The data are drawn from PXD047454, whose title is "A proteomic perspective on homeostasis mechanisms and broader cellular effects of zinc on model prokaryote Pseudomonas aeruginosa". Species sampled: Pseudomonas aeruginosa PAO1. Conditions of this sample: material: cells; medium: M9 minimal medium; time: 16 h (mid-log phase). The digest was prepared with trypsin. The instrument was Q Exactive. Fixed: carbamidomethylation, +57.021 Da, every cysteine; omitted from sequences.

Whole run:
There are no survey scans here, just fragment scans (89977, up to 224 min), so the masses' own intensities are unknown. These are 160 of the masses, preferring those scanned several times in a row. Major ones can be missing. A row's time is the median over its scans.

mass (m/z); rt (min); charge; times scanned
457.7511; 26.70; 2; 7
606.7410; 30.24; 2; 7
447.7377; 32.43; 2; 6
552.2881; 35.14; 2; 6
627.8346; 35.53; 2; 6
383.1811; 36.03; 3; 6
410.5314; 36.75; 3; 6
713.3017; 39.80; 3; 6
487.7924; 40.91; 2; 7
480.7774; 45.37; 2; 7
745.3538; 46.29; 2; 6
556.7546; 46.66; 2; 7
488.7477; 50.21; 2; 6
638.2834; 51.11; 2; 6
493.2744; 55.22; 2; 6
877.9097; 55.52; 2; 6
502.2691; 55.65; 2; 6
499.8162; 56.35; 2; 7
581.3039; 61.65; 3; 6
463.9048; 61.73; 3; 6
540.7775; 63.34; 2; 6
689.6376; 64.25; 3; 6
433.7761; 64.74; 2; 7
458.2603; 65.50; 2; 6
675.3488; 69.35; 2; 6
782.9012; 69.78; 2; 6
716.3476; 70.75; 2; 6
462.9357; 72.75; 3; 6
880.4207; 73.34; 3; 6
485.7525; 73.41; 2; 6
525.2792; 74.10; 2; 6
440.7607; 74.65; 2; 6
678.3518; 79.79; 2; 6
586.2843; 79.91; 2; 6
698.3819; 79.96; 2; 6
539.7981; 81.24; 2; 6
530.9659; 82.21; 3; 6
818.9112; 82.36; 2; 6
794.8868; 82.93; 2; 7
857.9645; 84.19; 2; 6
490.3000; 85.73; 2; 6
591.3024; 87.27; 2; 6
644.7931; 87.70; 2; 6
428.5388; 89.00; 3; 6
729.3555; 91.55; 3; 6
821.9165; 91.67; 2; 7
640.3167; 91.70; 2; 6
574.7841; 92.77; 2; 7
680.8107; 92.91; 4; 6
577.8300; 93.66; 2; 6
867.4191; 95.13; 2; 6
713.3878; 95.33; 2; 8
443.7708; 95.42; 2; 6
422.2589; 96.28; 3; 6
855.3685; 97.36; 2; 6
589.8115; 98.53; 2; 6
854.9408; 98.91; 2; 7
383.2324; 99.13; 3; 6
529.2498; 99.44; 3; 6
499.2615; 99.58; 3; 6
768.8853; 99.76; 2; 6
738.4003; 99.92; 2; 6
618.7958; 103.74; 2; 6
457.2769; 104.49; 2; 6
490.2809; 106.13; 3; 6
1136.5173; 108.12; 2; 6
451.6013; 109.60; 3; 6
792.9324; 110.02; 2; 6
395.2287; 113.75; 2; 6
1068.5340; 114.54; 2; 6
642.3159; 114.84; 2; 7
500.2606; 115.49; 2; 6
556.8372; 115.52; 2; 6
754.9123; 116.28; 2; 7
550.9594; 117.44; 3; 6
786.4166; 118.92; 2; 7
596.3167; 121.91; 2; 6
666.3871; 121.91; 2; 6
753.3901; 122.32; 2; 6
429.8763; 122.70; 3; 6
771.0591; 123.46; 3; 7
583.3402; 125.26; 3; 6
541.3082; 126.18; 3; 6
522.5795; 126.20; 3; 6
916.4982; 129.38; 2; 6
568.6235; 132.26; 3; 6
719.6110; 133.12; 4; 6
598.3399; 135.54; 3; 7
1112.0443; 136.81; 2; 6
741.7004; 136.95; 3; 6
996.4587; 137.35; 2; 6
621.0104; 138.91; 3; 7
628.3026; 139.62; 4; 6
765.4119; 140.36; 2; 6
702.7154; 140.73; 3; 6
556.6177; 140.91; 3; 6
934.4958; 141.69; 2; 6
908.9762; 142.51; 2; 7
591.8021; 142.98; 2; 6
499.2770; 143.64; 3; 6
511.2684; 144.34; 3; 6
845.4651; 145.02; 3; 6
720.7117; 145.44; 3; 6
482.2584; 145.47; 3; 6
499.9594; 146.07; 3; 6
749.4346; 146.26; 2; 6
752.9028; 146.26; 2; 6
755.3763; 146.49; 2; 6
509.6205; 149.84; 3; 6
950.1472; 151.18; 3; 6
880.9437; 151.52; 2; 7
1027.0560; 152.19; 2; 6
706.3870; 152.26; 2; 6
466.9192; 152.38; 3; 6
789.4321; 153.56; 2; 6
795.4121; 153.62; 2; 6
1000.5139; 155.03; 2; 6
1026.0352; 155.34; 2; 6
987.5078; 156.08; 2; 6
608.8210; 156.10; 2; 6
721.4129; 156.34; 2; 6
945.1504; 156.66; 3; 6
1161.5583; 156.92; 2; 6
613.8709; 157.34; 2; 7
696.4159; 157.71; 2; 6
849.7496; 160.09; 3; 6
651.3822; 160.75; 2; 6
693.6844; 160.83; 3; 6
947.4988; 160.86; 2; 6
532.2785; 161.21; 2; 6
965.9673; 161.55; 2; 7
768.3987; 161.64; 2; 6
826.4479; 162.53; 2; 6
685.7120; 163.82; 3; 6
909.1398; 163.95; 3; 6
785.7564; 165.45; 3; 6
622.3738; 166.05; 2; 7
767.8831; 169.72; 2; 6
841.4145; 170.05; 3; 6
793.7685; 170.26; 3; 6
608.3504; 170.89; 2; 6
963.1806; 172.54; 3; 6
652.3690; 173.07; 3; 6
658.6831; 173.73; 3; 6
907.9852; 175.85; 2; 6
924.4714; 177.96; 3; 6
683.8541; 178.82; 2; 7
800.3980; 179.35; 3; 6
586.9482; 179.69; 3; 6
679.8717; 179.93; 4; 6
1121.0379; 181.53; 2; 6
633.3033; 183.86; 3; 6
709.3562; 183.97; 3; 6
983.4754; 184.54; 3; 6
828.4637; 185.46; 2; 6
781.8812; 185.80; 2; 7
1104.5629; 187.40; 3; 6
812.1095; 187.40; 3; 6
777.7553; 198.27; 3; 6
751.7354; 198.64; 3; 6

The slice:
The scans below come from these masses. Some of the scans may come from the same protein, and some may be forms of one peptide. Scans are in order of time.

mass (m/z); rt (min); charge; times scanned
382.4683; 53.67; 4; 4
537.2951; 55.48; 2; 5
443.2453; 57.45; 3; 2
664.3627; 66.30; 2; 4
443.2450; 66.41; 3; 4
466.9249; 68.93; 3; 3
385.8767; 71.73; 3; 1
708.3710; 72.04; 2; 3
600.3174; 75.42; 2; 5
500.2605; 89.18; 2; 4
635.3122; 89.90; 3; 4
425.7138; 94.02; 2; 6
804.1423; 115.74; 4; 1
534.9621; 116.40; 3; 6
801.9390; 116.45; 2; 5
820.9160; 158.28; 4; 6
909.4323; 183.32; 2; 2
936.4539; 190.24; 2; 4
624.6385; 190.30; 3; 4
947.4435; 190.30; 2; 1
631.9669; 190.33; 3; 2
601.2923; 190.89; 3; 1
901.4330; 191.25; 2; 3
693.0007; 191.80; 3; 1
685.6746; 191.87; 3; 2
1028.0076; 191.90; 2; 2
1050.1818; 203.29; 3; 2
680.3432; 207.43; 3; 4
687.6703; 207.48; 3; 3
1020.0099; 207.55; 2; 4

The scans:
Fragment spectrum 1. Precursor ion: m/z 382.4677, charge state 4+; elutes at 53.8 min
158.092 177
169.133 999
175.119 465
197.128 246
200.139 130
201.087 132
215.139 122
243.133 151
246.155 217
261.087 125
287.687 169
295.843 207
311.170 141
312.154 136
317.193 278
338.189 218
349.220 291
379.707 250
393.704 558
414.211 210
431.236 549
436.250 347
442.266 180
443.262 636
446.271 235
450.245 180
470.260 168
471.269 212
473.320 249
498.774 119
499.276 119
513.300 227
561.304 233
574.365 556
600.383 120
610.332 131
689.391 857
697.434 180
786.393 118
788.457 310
Top candidate: AKLEAEPVDTGLRK (0.99)
From: Insulin-cleaving metalloproteinase outer membrane protein (icmP, Q9HW32)
Marked peaks:
689.391	y6
443.262	y8++
574.365	y5
788.457	y7
473.320	y4
513.300	b5
295.843	y8+++
442.266	b4
287.687	y5++
312.154	int. PVD
200.139	b2
499.276	y9-H2O++ isotope
498.774	y9-H2O++

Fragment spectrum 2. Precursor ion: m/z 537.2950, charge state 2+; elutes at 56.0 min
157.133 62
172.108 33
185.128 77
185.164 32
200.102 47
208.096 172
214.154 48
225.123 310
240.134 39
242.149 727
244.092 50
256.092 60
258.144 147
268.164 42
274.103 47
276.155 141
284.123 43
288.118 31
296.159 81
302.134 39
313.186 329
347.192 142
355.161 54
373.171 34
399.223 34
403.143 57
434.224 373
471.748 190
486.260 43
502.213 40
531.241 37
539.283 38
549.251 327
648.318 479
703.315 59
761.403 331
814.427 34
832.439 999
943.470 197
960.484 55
Top candidate: LQAIVDSAEK (0.99)
From: Insulin-cleaving metalloproteinase outer membrane protein (icmP, Q9HW32)
Marked peaks:
832.439	y8
242.149	b2
648.318	y6
434.224	y4
761.403	y7
313.186	b3
549.251	y5
225.123	b2-NH3
943.470	y9-NH3
471.748	y9-H2O++
258.144	y2-H2O
347.192	y3
276.155	y2
296.159	b3-NH3
185.128	int. AI
157.133	int. AI-CO
256.092	int. DSA-H2O
403.143	int. DSAE
214.154	a2
274.103	int. DSA
200.102	int. QA
284.123	int. VDS-H2O
302.134	int. VDS
531.241	y5-H2O
399.223	int. AIVD
373.171	int. VDSA
814.427	y8-H2O
172.108	int. QA-CO
288.118	int. SAE

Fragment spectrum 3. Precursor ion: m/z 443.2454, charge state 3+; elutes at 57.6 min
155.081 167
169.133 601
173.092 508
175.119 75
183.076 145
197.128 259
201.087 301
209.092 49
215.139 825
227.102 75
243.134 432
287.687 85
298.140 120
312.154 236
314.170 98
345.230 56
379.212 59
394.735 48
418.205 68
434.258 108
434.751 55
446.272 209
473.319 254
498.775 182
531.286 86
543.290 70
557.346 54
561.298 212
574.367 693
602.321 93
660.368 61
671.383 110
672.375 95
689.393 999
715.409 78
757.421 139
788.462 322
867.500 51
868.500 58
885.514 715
Compared with scan 1, the neutral mass is about 199.13 Da lighter. Recurring here: scan 1's y4, y5, y5++, y6 and y7. Moved by the same mass: scan 1's b4 to 243.134 (b2 here), b5 to 314.170 (b3 here).
Top candidate: LEAEPVDTGLRK (0.99)
From: Insulin-cleaving metalloproteinase outer membrane protein (icmP, Q9HW32)
Marked peaks:
689.393	y6
215.139	a2
885.514	y8
574.367	y5
169.133	int. PV-CO
173.092	int. EA-CO
243.134	b2
788.462	y7
201.087	int. EA
197.128	int. PV
473.319	y4
312.154	int. PVD
498.775	y9-H2O++
183.076	int. EA-H2O
298.140	int. AEP
671.383	y6-H2O
434.258	y8-H2O++
314.170	b3
287.687	y5++
227.102	int. EP
434.751	y8-NH3++
557.346	y5-NH3
867.500	y8-H2O
209.092	int. EP-H2O
394.735	y7++

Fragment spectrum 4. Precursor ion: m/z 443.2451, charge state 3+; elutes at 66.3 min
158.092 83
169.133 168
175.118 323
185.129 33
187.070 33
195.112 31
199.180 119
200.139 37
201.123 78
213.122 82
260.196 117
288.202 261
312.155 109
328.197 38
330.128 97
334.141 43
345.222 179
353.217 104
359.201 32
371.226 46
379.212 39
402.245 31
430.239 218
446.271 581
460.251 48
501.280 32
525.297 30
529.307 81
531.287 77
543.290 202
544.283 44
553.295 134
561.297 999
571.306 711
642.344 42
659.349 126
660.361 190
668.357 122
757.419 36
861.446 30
Top candidate: KLEAEPVDTGLR (0.99)
From: Insulin-cleaving metalloproteinase outer membrane protein (icmP, Q9HW32)
Marked peaks:
561.297	y5
571.306	b5
446.271	y4
175.118	y1
288.202	y2
543.290	y5-H2O
660.361	y6
345.222	y3
553.295	b5-H2O
668.357	b6
312.155	int. PVD
353.217	b3-H2O
330.128	int. EAE
158.092	y1-NH3
213.122	b4-NH3++
371.226	b3
379.212	y7++
328.197	y3-NH3
757.419	y7

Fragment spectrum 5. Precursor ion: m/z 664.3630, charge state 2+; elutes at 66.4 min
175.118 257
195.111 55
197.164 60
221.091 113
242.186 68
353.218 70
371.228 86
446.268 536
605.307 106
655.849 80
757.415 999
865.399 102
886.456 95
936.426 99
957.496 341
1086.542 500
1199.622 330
The same neutral mass as scan 4, in a different charge state and at about the same time. The peaks in common include that scan's b3, y1, y4 and y7.
Top candidate: KLEAEPVDTGLR (0.99)
From: Insulin-cleaving metalloproteinase outer membrane protein (icmP, Q9HW32)
Marked peaks:
757.415	y7
446.268	y4
1086.542	y10
957.496	y9
1199.622	y11
175.118	y1
886.456	y8
371.228	b3
655.849	prec-NH3++
353.218	b3-H2O
242.186	b2

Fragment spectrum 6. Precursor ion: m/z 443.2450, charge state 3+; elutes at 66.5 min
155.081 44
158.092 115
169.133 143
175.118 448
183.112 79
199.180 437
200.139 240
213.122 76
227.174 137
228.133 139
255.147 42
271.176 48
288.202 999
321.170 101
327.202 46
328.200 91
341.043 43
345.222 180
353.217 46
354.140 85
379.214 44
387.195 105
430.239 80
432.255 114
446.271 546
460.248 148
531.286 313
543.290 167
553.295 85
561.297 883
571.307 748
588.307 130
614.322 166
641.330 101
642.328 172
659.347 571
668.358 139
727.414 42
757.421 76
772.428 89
The same precursor as scan 4 and at about the same time. Recurring here: scan 4's b6, y1, y2, y3, y4, y5, y7 and y7++.
Top candidate: KLEAEPVDTGLR (0.99)
From: Insulin-cleaving metalloproteinase outer membrane protein (icmP, Q9HW32)
Marked peaks:
288.202	y2
561.297	y5
571.307	b5
446.271	y4
175.118	y1
345.222	y3
543.290	y5-H2O
668.358	b6
158.092	y1-NH3
328.200	y3-NH3
553.295	b5-H2O
213.122	b4-NH3++
757.421	y7
271.176	y2-NH3
353.217	b3-H2O
379.214	y7++

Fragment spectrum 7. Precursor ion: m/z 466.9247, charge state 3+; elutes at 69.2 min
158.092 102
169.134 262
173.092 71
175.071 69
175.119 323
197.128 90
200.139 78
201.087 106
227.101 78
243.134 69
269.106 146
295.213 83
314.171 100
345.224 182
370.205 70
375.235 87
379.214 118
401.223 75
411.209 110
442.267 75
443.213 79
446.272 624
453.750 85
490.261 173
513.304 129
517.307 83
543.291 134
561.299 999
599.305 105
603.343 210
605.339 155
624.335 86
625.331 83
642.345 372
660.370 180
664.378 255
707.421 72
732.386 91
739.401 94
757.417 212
Compared with scan 4, the neutral mass is about 71.04 Da heavier. Recurring here: that scan's y1, y3, y4, y5, y6, y7 and y7++. Shifted by that mass: that scan's b3 to 442.267 (b4 here), b5 to 642.345 (b6 here), b6 to 739.401 (b7 here).
Top candidate: AKLEAEPVDTGLR (0.99)
From: Insulin-cleaving metalloproteinase outer membrane protein (icmP, Q9HW32)
Marked peaks:
561.299	y5
446.272	y4
642.345	b6
175.119	y1
169.134	int. PV-CO
757.417	y7
345.224	y3
660.370	y6
543.291	y5-H2O
513.304	b5
379.214	y7++
201.087	int. EA
158.092	y1-NH3
314.171	int. LEA
739.401	b7
197.128	int. PV
624.335	b6-H2O
295.213	b3-H2O
443.213	int. LEAE
227.101	int. EP
200.139	b2
442.267	b4
173.092	int. EA-CO
370.205	b7++
243.134	int. LE

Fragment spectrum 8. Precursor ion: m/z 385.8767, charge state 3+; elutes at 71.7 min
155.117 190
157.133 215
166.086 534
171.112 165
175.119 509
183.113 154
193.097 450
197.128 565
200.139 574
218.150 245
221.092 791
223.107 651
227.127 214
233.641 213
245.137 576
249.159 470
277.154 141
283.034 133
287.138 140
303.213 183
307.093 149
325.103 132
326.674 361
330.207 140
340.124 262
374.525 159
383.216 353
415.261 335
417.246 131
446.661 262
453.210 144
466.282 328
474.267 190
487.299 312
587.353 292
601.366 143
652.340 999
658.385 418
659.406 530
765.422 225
Top candidate: NIYLGEYKR (0.99)
From: Insulin-cleaving metalloproteinase outer membrane protein (icmP, Q9HW32)
Marked peaks:
652.340	y5
200.139	a2
175.119	y1
326.674	y5++
383.216	y6++
765.422	y6
233.641	y3++
303.213	y2

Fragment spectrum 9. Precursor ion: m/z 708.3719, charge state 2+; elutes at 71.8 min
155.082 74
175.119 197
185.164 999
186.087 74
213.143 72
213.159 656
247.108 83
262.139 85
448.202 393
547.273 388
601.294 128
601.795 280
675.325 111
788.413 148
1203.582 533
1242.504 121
Top candidate: IVANTEIQVGEDK (0.99)
From: Insulin-cleaving metalloproteinase outer membrane protein (icmP, Q9HW32)
Marked peaks:
185.164	a2
213.159	b2
1203.582	y11
448.202	y4
547.273	y5
788.413	y7
675.325	y6
262.139	y2
186.087	int. AN

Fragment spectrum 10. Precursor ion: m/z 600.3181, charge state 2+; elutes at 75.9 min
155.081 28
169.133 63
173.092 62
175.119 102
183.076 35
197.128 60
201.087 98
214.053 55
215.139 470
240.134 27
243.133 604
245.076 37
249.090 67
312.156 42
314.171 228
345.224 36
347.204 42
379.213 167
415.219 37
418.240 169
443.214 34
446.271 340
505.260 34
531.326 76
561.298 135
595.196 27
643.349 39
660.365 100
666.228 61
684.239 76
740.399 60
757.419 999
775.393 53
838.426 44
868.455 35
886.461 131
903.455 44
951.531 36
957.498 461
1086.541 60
Relative to scan 5, the neutral mass is about 128.09 Da lighter. The peaks in common include scan 5's y1, y4, y7, y8, y9 and y10. Shifted by that mass: that scan's b3 to 243.133 (b2 here).
Top candidate: LEAEPVDTGLR (0.99)
From: Insulin-cleaving metalloproteinase outer membrane protein (icmP, Q9HW32)
Marked peaks:
757.419	y7
243.133	b2
215.139	a2
957.498	y9
446.271	y4
314.171	b3
379.213	y7++
561.298	y5
886.461	y8
175.119	y1
660.365	y6
201.087	int. EA
169.133	int. PV-CO
173.092	int. EA-CO
1086.541	y10
197.128	int. PV
740.399	y7-NH3
312.156	int. PVD
415.219	a4
345.224	y3
868.455	y8-H2O
183.076	int. EA-H2O
443.214	b4
Likely interfering peptide: EECHGAPLGADEIAATR (3+, m/z 599.61): y3 347.204, y4 418.240, y5 531.326, b6 684.239, y7 775.393, y9 903.455

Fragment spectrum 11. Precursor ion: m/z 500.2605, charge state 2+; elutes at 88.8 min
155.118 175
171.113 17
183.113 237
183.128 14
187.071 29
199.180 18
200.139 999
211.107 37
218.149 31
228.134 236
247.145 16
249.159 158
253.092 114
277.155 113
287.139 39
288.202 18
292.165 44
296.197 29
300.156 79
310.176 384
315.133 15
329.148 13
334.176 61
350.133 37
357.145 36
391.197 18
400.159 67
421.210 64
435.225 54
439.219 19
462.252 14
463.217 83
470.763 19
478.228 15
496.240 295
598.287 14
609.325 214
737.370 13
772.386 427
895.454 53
Top candidate: NIYLGEYK (0.99)
From: Insulin-cleaving metalloproteinase outer membrane protein (icmP, Q9HW32)
Marked peaks:
200.139	a2
772.386	y6
310.176	y2
496.240	y4
228.134	b2
609.325	y5
249.159	int. IY-CO
277.155	int. IY
463.217	int. YLGE
300.156	int. LGE
421.210	y3-H2O
334.176	int. YLG
292.165	y2-H2O
350.133	int. GEY
211.107	b2-NH3
187.071	int. GE
439.219	y3
391.197	b3
171.113	int. LG
478.228	y4-H2O

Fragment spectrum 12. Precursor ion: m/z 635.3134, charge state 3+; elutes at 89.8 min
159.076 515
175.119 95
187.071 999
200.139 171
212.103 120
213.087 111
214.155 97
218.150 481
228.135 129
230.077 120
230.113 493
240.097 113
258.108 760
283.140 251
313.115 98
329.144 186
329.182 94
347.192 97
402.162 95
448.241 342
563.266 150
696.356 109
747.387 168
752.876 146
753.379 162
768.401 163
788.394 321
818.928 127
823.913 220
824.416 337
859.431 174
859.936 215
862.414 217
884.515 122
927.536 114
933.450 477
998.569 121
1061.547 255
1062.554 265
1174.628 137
Top candidate: ADAAANDTLKADLADTEAK (0.99)
From: Insulin-cleaving metalloproteinase outer membrane protein (icmP, Q9HW32)
Marked peaks:
187.071	b2
258.108	b3
159.076	a2
230.113	a3
218.150	y2
933.450	y9
448.241	y4
824.416	y16++ isotope
788.394	y15++
1062.554	y10 isotope
1061.547	y10
823.913	y16++
862.414	y8
859.936	y17++ isotope
329.144	b4
859.431	y17++
200.139	y2-H2O
747.387	y7
753.379	y14++ isotope
563.266	y5
752.876	y14++
1174.628	y11
230.077	int. ND
240.097	b3-H2O
347.192	y3
402.162	int. ANDT
329.182	y3-H2O

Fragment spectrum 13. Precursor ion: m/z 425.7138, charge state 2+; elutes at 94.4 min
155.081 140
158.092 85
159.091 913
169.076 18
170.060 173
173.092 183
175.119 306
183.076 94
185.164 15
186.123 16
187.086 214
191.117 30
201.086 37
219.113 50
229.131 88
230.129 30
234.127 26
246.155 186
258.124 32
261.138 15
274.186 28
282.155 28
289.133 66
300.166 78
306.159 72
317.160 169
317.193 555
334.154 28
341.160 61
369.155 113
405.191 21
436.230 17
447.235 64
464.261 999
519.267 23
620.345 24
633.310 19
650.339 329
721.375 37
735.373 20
Top candidate: EAWFAAR (0.99)
From: Insulin-cleaving metalloproteinase outer membrane protein (icmP, Q9HW32)
Marked peaks:
464.261	y4
159.091	imm W
317.193	y3
650.339	y5
175.119	y1
246.155	y2
173.092	a2
317.160	y5-NH3++
369.155	b3-H2O
183.076	b2-H2O
229.131	y2-NH3
158.092	y1-NH3
300.166	y3-NH3
306.159	int. WF-CO
447.235	y4-NH3
219.113	int. FA
201.086	b2
721.375	y6
258.124	int. AW
191.117	int. FA-CO
230.129	int. AW-CO
334.154	int. WF
405.191	int. AWF
633.310	y5-NH3

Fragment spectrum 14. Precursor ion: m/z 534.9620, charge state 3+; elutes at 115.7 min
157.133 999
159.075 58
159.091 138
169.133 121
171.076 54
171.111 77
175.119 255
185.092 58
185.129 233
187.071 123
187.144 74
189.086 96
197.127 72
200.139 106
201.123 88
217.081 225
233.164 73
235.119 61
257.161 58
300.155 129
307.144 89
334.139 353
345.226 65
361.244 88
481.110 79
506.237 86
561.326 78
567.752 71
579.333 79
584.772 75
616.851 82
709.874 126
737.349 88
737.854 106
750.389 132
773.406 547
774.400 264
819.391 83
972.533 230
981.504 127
Top candidate: AIDAFLAKPDAETLK (0.99)
From: Insulin-cleaving metalloproteinase outer membrane protein (icmP, Q9HW32)
Marked peaks:
157.133	a2
773.406	y7
334.139	int. DAF
185.129	b2
972.533	y9
300.155	b3
709.874	y13++
187.071	int. DA
200.139	int. AK
361.244	y3
616.851	y11++
561.326	y5
159.075	int. DA-CO

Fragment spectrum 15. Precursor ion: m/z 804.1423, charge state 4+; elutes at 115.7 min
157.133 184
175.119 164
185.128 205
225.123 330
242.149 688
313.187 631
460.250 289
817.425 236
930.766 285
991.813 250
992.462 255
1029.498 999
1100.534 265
Top candidate: LQAIVDSAEKDGVHFDQM[+15.9949]IAPDNKDGQQK (0.60)
From: Insulin-cleaving metalloproteinase outer membrane protein (icmP, Q9HW32), if the peptide is right
Marked peaks:
1029.498	y9
242.149	b2
313.187	b3
225.123	b2-NH3
460.250	y4
1100.534	y10
992.462	b18-NH3++
817.425	y7
185.128	int. AI
157.133	int. AI-CO

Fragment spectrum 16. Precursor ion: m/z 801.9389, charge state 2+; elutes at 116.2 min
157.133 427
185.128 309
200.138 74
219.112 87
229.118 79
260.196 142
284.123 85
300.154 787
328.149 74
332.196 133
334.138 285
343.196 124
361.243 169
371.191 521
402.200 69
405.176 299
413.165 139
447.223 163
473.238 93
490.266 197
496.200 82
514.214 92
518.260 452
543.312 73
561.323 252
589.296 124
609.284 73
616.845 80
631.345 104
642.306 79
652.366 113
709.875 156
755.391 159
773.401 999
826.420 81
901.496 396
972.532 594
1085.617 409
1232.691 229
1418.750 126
The same neutral mass as scan 14, at another charge and at about the same time. The peaks in common include that scan's b2, b3, y3, y5, y7, y9, y11++ and y13++.
Top candidate: AIDAFLAKPDAETLK (0.99)
From: Insulin-cleaving metalloproteinase outer membrane protein (icmP, Q9HW32)
Marked peaks:
773.401	y7
300.154	b3
972.532	y9
371.191	b4
518.260	b5
157.133	a2
1085.617	y10
901.496	y8
185.128	b2
334.138	int. DAF
561.323	y5
1232.691	y11
490.266	a5
361.243	y3
447.223	int. IDAF
755.391	y7-H2O
709.875	y13++
260.196	y2
413.165	int. PDAE
332.196	int. AFL
1418.750	y13
343.196	a4
652.366	y12++
631.345	b6
514.214	int. PDAET
219.112	int. AF
284.123	int. PDA
616.845	y11++
229.118	int. ID
200.138	int. AK
543.312	y10++

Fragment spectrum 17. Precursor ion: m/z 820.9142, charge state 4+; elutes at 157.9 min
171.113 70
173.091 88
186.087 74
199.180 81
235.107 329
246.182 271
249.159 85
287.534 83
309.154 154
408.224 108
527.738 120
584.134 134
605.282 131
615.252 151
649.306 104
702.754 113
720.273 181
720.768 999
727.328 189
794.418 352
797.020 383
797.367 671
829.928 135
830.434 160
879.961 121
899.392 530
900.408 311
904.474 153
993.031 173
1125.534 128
Top candidate: DYQHALGNPGATANIVANTEIQVGEDKIDVK (0.60)
From: Insulin-cleaving metalloproteinase outer membrane protein (icmP, Q9HW32), if the peptide is right
Marked peaks:
899.392	b8
794.418	y14++
246.182	y2
993.031	y18++
830.434	y15++ isotope
615.252	b5
829.928	y15++

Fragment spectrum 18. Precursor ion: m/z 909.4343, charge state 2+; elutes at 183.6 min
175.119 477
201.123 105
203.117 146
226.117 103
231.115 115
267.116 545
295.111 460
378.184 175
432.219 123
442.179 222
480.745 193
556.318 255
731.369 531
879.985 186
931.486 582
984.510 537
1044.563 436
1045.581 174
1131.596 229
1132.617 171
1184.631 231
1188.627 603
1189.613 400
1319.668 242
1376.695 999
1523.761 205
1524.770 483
Top candidate: M[+15.9949]FFGMGSLSLGELAGER (0.99)
From: Insulin-cleaving metalloproteinase outer membrane protein (icmP, Q9HW32)
Marked peaks:
1376.695	y14
1188.627	y12
931.486	y9
267.116	a2
731.369	y7
175.119	y1
295.111	b2
1044.563	y10
1319.668	y13
1131.596	y11
442.179	b3
1523.761	y15
378.184	b3-CH4SO
432.219	y4
201.123	int. SL

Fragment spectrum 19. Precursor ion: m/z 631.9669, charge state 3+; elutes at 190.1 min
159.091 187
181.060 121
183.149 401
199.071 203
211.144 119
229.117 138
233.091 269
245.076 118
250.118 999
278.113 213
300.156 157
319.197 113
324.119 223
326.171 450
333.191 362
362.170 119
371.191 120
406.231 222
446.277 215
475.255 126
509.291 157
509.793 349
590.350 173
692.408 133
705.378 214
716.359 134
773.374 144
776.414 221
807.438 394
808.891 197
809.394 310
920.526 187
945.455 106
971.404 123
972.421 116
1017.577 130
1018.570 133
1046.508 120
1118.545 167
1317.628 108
Top candidate: not identified

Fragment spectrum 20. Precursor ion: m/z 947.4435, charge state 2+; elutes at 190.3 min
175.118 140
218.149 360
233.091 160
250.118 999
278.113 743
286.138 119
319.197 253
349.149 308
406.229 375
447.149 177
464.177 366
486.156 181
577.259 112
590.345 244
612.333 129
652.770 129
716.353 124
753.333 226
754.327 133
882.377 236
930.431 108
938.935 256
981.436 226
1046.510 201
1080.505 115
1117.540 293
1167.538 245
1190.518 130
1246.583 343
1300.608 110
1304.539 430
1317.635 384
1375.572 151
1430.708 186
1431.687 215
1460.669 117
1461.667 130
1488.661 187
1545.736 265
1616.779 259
Top candidate: NYADLAEATFADALSTAK with a sodium ion in place of a proton (+21.982 Da); the site is not settled (0.90)
From: Insulin-cleaving metalloproteinase outer membrane protein (icmP, Q9HW32)
Marked peaks:
250.118	a2
278.113	b2
1304.539	b12
1317.635	y13
406.229	y4
464.177	b4
218.149	y2
1246.583	y12
349.149	b3
1117.540	y11
1545.736	y15
1616.779	y16
938.935	prec-NH3++
319.197	y3
1167.538	b11
590.345	y6
1046.510	y10
1488.661	b14
1430.708	y14
447.149	b4-NH3
1375.572	b13
1461.667	a14 isotope
1460.669	a14
577.259	b5
1300.608	y13-NH3

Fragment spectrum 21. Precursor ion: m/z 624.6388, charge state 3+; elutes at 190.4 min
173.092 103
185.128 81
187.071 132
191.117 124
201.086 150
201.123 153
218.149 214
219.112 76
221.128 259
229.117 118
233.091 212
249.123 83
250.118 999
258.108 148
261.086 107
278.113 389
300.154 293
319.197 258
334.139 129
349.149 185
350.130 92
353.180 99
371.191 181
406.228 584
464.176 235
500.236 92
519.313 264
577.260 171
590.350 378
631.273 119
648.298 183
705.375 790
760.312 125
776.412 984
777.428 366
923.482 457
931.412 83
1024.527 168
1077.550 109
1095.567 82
Against scan 20, the neutral mass is about 21.98 Da lighter. The peaks in common include that scan's b2, b3, b4, b5, y2, y3, y4 and y6. Shifted by that mass: scan 20's y10 to 1024.527, y11 to 1095.567.
Top candidate: NYADLAEATFADALSTAK (0.99)
From: Insulin-cleaving metalloproteinase outer membrane protein (icmP, Q9HW32)
Marked peaks:
250.118	a2
776.412	y8
705.375	y7
406.228	y4
923.482	y9
278.113	b2
590.350	y6
300.154	int. ADL
519.313	y5
221.128	int. TF-CO
319.197	y3
464.176	b4
218.149	y2
349.149	b3
648.298	b6
371.191	int. ADLA
577.260	b5
1024.527	y10
201.123	y2-NH3
201.086	int. AE
258.108	int. ADA
187.071	int. AD
334.139	int. FAD
760.312	b7-NH3
191.117	int. FA-CO
631.273	b6-NH3
229.117	int. DL
1077.550	y11-H2O
261.086	b2-NH3
173.092	int. AT
249.123	int. TF
931.412	b9-H2O
1095.567	y11
185.128	int. LA
219.112	int. FA

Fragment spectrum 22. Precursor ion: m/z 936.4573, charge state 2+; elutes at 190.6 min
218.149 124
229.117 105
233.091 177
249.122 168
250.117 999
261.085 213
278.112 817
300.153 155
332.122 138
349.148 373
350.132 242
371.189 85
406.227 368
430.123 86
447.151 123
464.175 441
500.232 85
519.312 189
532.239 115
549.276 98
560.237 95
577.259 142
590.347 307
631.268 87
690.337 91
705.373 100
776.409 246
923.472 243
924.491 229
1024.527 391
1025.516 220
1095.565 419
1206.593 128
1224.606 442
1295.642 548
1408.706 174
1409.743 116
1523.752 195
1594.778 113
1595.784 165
The same neutral mass as scan 21, in a different charge state and at about the same time. Shared peaks include scan 21's y4, y5, y6, y7, y8, y9, y10 and y11.
Top candidate: NYADLAEATFADALSTAK (0.99)
From: Insulin-cleaving metalloproteinase outer membrane protein (icmP, Q9HW32)
Marked peaks:
250.117	a2
278.112	b2
1295.642	y13
1224.606	y12
464.175	b4
1095.565	y11
1024.527	y10
349.148	b3
406.227	y4
590.347	y6
776.409	y8
923.472	y9
350.132	int. YAD
261.085	b2-NH3
1523.752	y15
519.312	y5
249.122	int. TF
1595.784	y16 isotope
300.153	int. ADL
577.259	b5
332.122	b3-NH3
1206.593	y12-H2O
218.149	y2
447.151	b4-NH3
1594.778	y16
229.117	int. DL
705.373	y7
560.237	b5-NH3
631.268	b6-NH3
371.189	int. ADLA

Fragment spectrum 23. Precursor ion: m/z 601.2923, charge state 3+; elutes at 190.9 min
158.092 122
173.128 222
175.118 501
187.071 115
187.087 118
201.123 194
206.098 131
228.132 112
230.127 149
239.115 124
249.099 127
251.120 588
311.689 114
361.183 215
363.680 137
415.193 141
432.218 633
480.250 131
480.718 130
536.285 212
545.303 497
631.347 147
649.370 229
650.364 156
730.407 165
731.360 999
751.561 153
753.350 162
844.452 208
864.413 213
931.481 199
Relative to scan 18, this peptide measures about 16.00 Da lighter. Shared peaks include scan 18's y1, y4, y7 and y9.
Top candidate: MFFGMGSLSLGELAGER (0.90)
From: Insulin-cleaving metalloproteinase outer membrane protein (icmP, Q9HW32)
Marked peaks:
731.360	y7
432.218	y4
251.120	a2
175.118	y1
545.303	y5
173.128	int. SL-CO
361.183	y3
844.452	y8
931.481	y9
201.123	int. SL
415.193	y4-NH3
158.092	y1-NH3
187.071	int. GE

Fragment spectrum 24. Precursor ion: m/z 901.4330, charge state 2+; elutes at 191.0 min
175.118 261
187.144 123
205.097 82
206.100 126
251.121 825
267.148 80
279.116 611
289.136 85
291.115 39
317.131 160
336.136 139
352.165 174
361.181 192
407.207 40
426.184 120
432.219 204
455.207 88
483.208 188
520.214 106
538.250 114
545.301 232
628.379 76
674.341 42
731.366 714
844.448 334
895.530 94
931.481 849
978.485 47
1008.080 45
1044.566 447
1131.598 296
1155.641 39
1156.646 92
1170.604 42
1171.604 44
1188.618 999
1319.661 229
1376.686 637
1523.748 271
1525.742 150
Same neutral mass as scan 23, at another charge and at about the same time. Shared peaks include scan 23's y1, y3, y4, y5, y7, y8 and y9.
Top candidate: MFFGMGSLSLGELAGER (0.99)
From: Insulin-cleaving metalloproteinase outer membrane protein (icmP, Q9HW32)
Marked peaks:
1188.618	y12
931.481	y9
251.121	a2
731.366	y7
1376.686	y14
279.116	b2
1044.566	y10
844.448	y8
1131.598	y11
1523.748	y15
175.118	y1
545.301	y5
1319.661	y13
432.219	y4
361.181	y3
483.208	b4
352.165	int. FFG
336.136	int. FGM
426.184	b3
455.207	a4
205.097	int. FG
1171.604	y12-H2O isotope
1170.604	y12-H2O
674.341	y6

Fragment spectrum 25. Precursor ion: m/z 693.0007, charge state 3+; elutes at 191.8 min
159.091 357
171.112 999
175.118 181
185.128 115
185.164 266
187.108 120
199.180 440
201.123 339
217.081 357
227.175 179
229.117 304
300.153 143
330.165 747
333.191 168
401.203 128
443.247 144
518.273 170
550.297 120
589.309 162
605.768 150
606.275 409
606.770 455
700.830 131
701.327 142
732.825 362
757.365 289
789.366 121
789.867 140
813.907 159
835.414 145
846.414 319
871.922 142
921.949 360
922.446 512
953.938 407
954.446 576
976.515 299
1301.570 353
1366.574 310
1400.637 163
Top candidate: AVTDLLVSDLEYM[+15.9949]AGQWK + a sodium ion in place of a proton (+21.982 Da) (site open) (0.40)
From: Insulin-cleaving metalloproteinase outer membrane protein (icmP, Q9HW32), if the peptide is right
Marked peaks:
171.112	b2
330.165	int. TDL
954.446	y16++ isotope
922.446	y16-CH4SO++ isotope
953.938	y16++
732.825	y12++
921.949	y16-CH4SO++
159.091	imm W
1301.570	y11-CH4SO
757.365	y13-CH4SO++
518.273	y4
333.191	y2
1400.637	y12-CH4SO
589.309	y5
835.414	y7-CH4SO
443.247	int. TDLL
701.327	y12-CH4SO++ isotope
789.867	y13++ isotope
700.830	y12-CH4SO++
789.366	y13++

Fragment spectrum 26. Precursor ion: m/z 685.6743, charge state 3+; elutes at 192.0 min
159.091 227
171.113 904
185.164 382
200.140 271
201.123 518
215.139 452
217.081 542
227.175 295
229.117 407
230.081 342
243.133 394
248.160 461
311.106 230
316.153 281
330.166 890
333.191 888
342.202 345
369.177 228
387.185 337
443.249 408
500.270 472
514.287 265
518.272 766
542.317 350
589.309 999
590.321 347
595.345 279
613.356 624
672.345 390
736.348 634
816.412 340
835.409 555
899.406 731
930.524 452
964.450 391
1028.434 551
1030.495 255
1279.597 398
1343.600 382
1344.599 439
Top candidate: AVTDLLVSDLEYM[+15.9949]AGQWK (0.99)
From: Insulin-cleaving metalloproteinase outer membrane protein (icmP, Q9HW32)
Marked peaks:
589.309	y5
171.113	b2
330.166	int. TDL
333.191	y2
518.272	y4
899.406	y7
736.348	y6
613.356	b6
835.409	y7-CH4SO
217.081	int. TD
201.123	int. VT
500.270	b5
215.139	int. LE-CO
1344.599	y11 isotope
443.249	int. TDLL
229.117	int. DL
1279.597	y11-CH4SO
243.133	int. LE
964.450	y8-CH4SO
672.345	y6-CH4SO
1343.600	y11
342.202	int. DLL
387.185	b4
227.175	int. LL
316.153	int. VTD
595.345	b6-H2O
311.106	int. YM[+15.9949]
369.177	b4-H2O
159.091	imm W

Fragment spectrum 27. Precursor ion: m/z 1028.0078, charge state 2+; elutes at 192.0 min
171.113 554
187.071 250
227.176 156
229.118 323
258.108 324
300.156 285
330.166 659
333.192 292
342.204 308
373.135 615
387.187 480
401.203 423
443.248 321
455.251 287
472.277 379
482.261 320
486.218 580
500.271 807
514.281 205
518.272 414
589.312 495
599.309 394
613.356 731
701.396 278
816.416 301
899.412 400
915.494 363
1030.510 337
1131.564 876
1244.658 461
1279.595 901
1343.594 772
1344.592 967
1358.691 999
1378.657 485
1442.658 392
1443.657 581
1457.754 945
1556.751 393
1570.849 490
Same neutral mass as scan 26, at another charge and at about the same time. Recurring here: scan 26's b4, b5, b6, y2, y4, y5, y7 and y11.
Top candidate: AVTDLLVSDLEYM[+15.9949]AGQWK (0.99)
From: Insulin-cleaving metalloproteinase outer membrane protein (icmP, Q9HW32)
Marked peaks:
1344.592	y11 isotope
1279.595	y11-CH4SO
500.271	b5
1343.594	y11
613.356	b6
330.166	int. TDL
1443.657	y12 isotope
171.113	b2
589.312	y5
1378.657	y12-CH4SO
387.187	b4
518.272	y4
899.412	y7
1442.658	y12
472.277	a5
443.248	int. TDLL
482.261	b5-H2O
342.204	int. DLL
333.192	y2

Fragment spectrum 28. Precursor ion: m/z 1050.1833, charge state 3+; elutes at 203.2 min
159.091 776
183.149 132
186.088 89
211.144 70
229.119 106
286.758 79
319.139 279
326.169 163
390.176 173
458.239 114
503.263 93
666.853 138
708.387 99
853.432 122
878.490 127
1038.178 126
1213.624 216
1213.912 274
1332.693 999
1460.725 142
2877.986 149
Top candidate: FGNAIIDDWEGQVNAWPLDEGLIDYVAK (0.60)
From: Insulin-cleaving metalloproteinase outer membrane protein (icmP, Q9HW32), if the peptide is right
Marked peaks:
1332.693	y12
159.091	imm W
319.139	b3
390.176	b4
326.169	int. PLD
666.853	y12++
183.149	int. PL-CO
878.490	y8
229.119	int. ID
708.387	y6
503.263	b5
186.088	int. NA
211.144	int. PL

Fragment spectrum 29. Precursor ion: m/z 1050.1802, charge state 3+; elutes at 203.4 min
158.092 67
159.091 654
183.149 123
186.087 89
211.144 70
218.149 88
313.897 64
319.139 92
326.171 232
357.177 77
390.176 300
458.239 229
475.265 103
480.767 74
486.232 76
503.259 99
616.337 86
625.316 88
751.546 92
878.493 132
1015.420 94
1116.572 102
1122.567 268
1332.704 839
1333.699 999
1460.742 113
Top candidate: FGNAIIDDWEGQVNAWPLDEGLIDYVAK (0.90)
From: Insulin-cleaving metalloproteinase outer membrane protein (icmP, Q9HW32)
Marked peaks:
1333.699	y12 isotope
1332.704	y12
159.091	imm W
390.176	b4
1122.567	y10
326.171	int. PLD
878.493	y8
183.149	int. PL-CO
475.265	a5
503.259	b5
319.139	b3
186.087	int. NA
218.149	y2
625.316	int. PLDEGL
616.337	b6
486.232	b5-NH3
211.144	int. PL
158.092	int. NA-CO

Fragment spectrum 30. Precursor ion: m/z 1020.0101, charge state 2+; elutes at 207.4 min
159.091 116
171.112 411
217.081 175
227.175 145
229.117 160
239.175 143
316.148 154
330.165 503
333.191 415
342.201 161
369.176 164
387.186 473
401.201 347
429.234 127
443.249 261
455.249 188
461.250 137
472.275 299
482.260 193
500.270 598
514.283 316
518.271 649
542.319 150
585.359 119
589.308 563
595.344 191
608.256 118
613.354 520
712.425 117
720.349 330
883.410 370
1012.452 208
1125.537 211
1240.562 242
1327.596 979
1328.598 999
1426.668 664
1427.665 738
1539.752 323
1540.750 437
Relative to scan 27, this peptide measures about 16.00 Da lighter. Shared peaks include that scan's b2, b4, b5, b6, y2, y4 and y5. Moved by the same mass: scan 27's y7 to 883.410, y11 to 1327.596, y12 to 1426.668.
Top candidate: AVTDLLVSDLEYMAGQWK (0.99)
From: Insulin-cleaving metalloproteinase outer membrane protein (icmP, Q9HW32)
Marked peaks:
1328.598	y11 isotope
1327.596	y11
1427.665	y12 isotope
1426.668	y12
518.271	y4
500.270	b5
589.308	y5
613.354	b6
330.165	int. TDL
387.186	b4
1540.750	y13 isotope
333.191	y2
171.112	b2
883.410	y7
720.349	y6
1539.752	y13
472.275	a5
443.249	int. TDLL
1240.562	y10
1125.537	y9
1012.452	y8
482.260	b5-H2O
595.344	b6-H2O
217.081	int. TD
369.176	b4-H2O
342.201	int. DLL
229.117	int. DL
316.148	int. VTD
227.175	int. LL
461.250	y3
429.234	int. VTDL
585.359	a6
712.425	b7
159.091	imm W

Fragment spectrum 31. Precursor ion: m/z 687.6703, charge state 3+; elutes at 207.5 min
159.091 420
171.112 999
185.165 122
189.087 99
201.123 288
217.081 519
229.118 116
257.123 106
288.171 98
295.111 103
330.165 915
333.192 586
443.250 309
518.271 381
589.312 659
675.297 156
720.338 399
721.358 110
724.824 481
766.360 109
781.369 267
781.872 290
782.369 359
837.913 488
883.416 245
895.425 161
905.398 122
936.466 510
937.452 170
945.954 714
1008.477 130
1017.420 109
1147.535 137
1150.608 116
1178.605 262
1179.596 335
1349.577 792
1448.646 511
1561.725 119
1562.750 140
Relative to scan 30, the neutral mass is about 21.98 Da heavier. Recurring here: that scan's b2, y2, y4, y5, y6 and y7. Shifted by that mass: scan 30's y9 to 1147.535, y11 to 1349.577, y12 to 1448.646, y13 to 1561.725.
Top candidate: AVTDLLVSDLEYMAGQWK with a sodium ion in place of a proton (+21.982 Da) (unlocalised) (0.90)
From: Insulin-cleaving metalloproteinase outer membrane protein (icmP, Q9HW32)
Marked peaks:
171.112	b2
330.165	int. TDL
1349.577	y11
945.954	y16++
589.312	y5
333.192	y2
217.081	int. TD
1448.646	y12
837.913	y14++
724.824	y12++
159.091	imm W
720.338	y6
518.271	y4
782.369	y13++ 2nd isotope
443.250	int. TDLL
781.872	y13++ isotope
201.123	int. VT
781.369	y13++
1178.605	b11
883.416	y7
937.452	y16-NH3++
895.425	y15++
675.297	y11++
1147.535	y9
1561.725	y13
229.118	int. DL
1017.420	y8-NH3
257.123	int. AGQ
295.111	int. YM
189.087	int. TD-CO

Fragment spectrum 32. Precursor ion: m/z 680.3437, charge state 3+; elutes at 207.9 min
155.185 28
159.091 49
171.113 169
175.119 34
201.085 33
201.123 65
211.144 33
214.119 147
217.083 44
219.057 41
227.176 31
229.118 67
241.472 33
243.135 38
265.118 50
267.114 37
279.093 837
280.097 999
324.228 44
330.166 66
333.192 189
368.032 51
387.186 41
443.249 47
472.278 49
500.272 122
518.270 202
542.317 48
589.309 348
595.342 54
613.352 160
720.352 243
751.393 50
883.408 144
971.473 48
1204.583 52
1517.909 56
Same neutral mass as scan 30, in a different charge state and at about the same time. The peaks in common include scan 30's b4, b5, b6, y2, y4, y5, y6 and y7.
Top candidate: AVTDLLVSDLEYMAGQWK (0.99)
From: Insulin-cleaving metalloproteinase outer membrane protein (icmP, Q9HW32)
Marked peaks:
589.309	y5
720.352	y6
518.270	y4
333.192	y2
171.113	b2
613.352	b6
883.408	y7
500.272	b5
330.166	int. TDL
595.342	b6-H2O
472.278	a5
159.091	imm W
443.249	int. TDLL
387.186	b4

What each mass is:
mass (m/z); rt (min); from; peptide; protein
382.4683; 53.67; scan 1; AKLEAEPVDTGLRK; icmP
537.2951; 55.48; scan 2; LQAIVDSAEK; icmP
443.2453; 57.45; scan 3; LEAEPVDTGLRK; icmP
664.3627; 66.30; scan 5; KLEAEPVDTGLR; icmP
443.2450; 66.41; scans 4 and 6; KLEAEPVDTGLR; icmP
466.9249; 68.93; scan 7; AKLEAEPVDTGLR; icmP
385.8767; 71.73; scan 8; NIYLGEYKR; icmP
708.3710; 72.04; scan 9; IVANTEIQVGEDK; icmP
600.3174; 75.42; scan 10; LEAEPVDTGLR; icmP
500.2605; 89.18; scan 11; NIYLGEYK; icmP
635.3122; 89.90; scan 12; ADAAANDTLKADLADTEAK; icmP
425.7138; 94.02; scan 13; EAWFAAR; icmP
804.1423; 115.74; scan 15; LQAIVDSAEKDGVHFDQM[+15.9949]IAPDNKDGQQK (uncertain); icmP, if the peptide is right
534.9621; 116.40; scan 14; AIDAFLAKPDAETLK; icmP
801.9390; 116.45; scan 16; AIDAFLAKPDAETLK; icmP
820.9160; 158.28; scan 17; DYQHALGNPGATANIVANTEIQVGEDKIDVK (uncertain); icmP, if the peptide is right
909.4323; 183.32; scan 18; M[+15.9949]FFGMGSLSLGELAGER; icmP
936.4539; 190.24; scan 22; NYADLAEATFADALSTAK; icmP
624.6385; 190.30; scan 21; NYADLAEATFADALSTAK; icmP
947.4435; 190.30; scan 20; NYADLAEATFADALSTAK with a sodium ion in place of a proton (+21.982 Da) (unlocalised); icmP
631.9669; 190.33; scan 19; not assigned; -
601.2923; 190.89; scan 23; MFFGMGSLSLGELAGER; icmP
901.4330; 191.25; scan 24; MFFGMGSLSLGELAGER; icmP
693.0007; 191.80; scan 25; AVTDLLVSDLEYM[+15.9949]AGQWK with a sodium ion in place of a proton (+21.982 Da); the site is not settled (only a guess); icmP, if the peptide is right
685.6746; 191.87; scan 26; AVTDLLVSDLEYM[+15.9949]AGQWK; icmP
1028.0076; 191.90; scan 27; AVTDLLVSDLEYM[+15.9949]AGQWK; icmP
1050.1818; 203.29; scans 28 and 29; FGNAIIDDWEGQVNAWPLDEGLIDYVAK; icmP
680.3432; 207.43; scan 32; AVTDLLVSDLEYMAGQWK; icmP
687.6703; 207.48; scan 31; AVTDLLVSDLEYMAGQWK with a sodium ion in place of a proton (+21.982 Da) (unlocalised); icmP
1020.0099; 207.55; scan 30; AVTDLLVSDLEYMAGQWK; icmP

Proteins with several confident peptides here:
- Scans 1, 2, 3, 4, 5, 6, 7, 8, 9, 10, 11, 12, 13, 14, 16, 18, 20, 21, 22, 23, 24, 26, 27, 29, 30, 31 and 32: 16 peptides of Insulin-cleaving metalloproteinase outer membrane protein (icmP, Q9HW32). These scans cover residues 61-78, 83-97, 101-107, 118-145, 160-172, 247-264, 273-303, 337-345 and 363-391 of its 446 residues. Scans 15, 17, 25 and 28 may belong here too.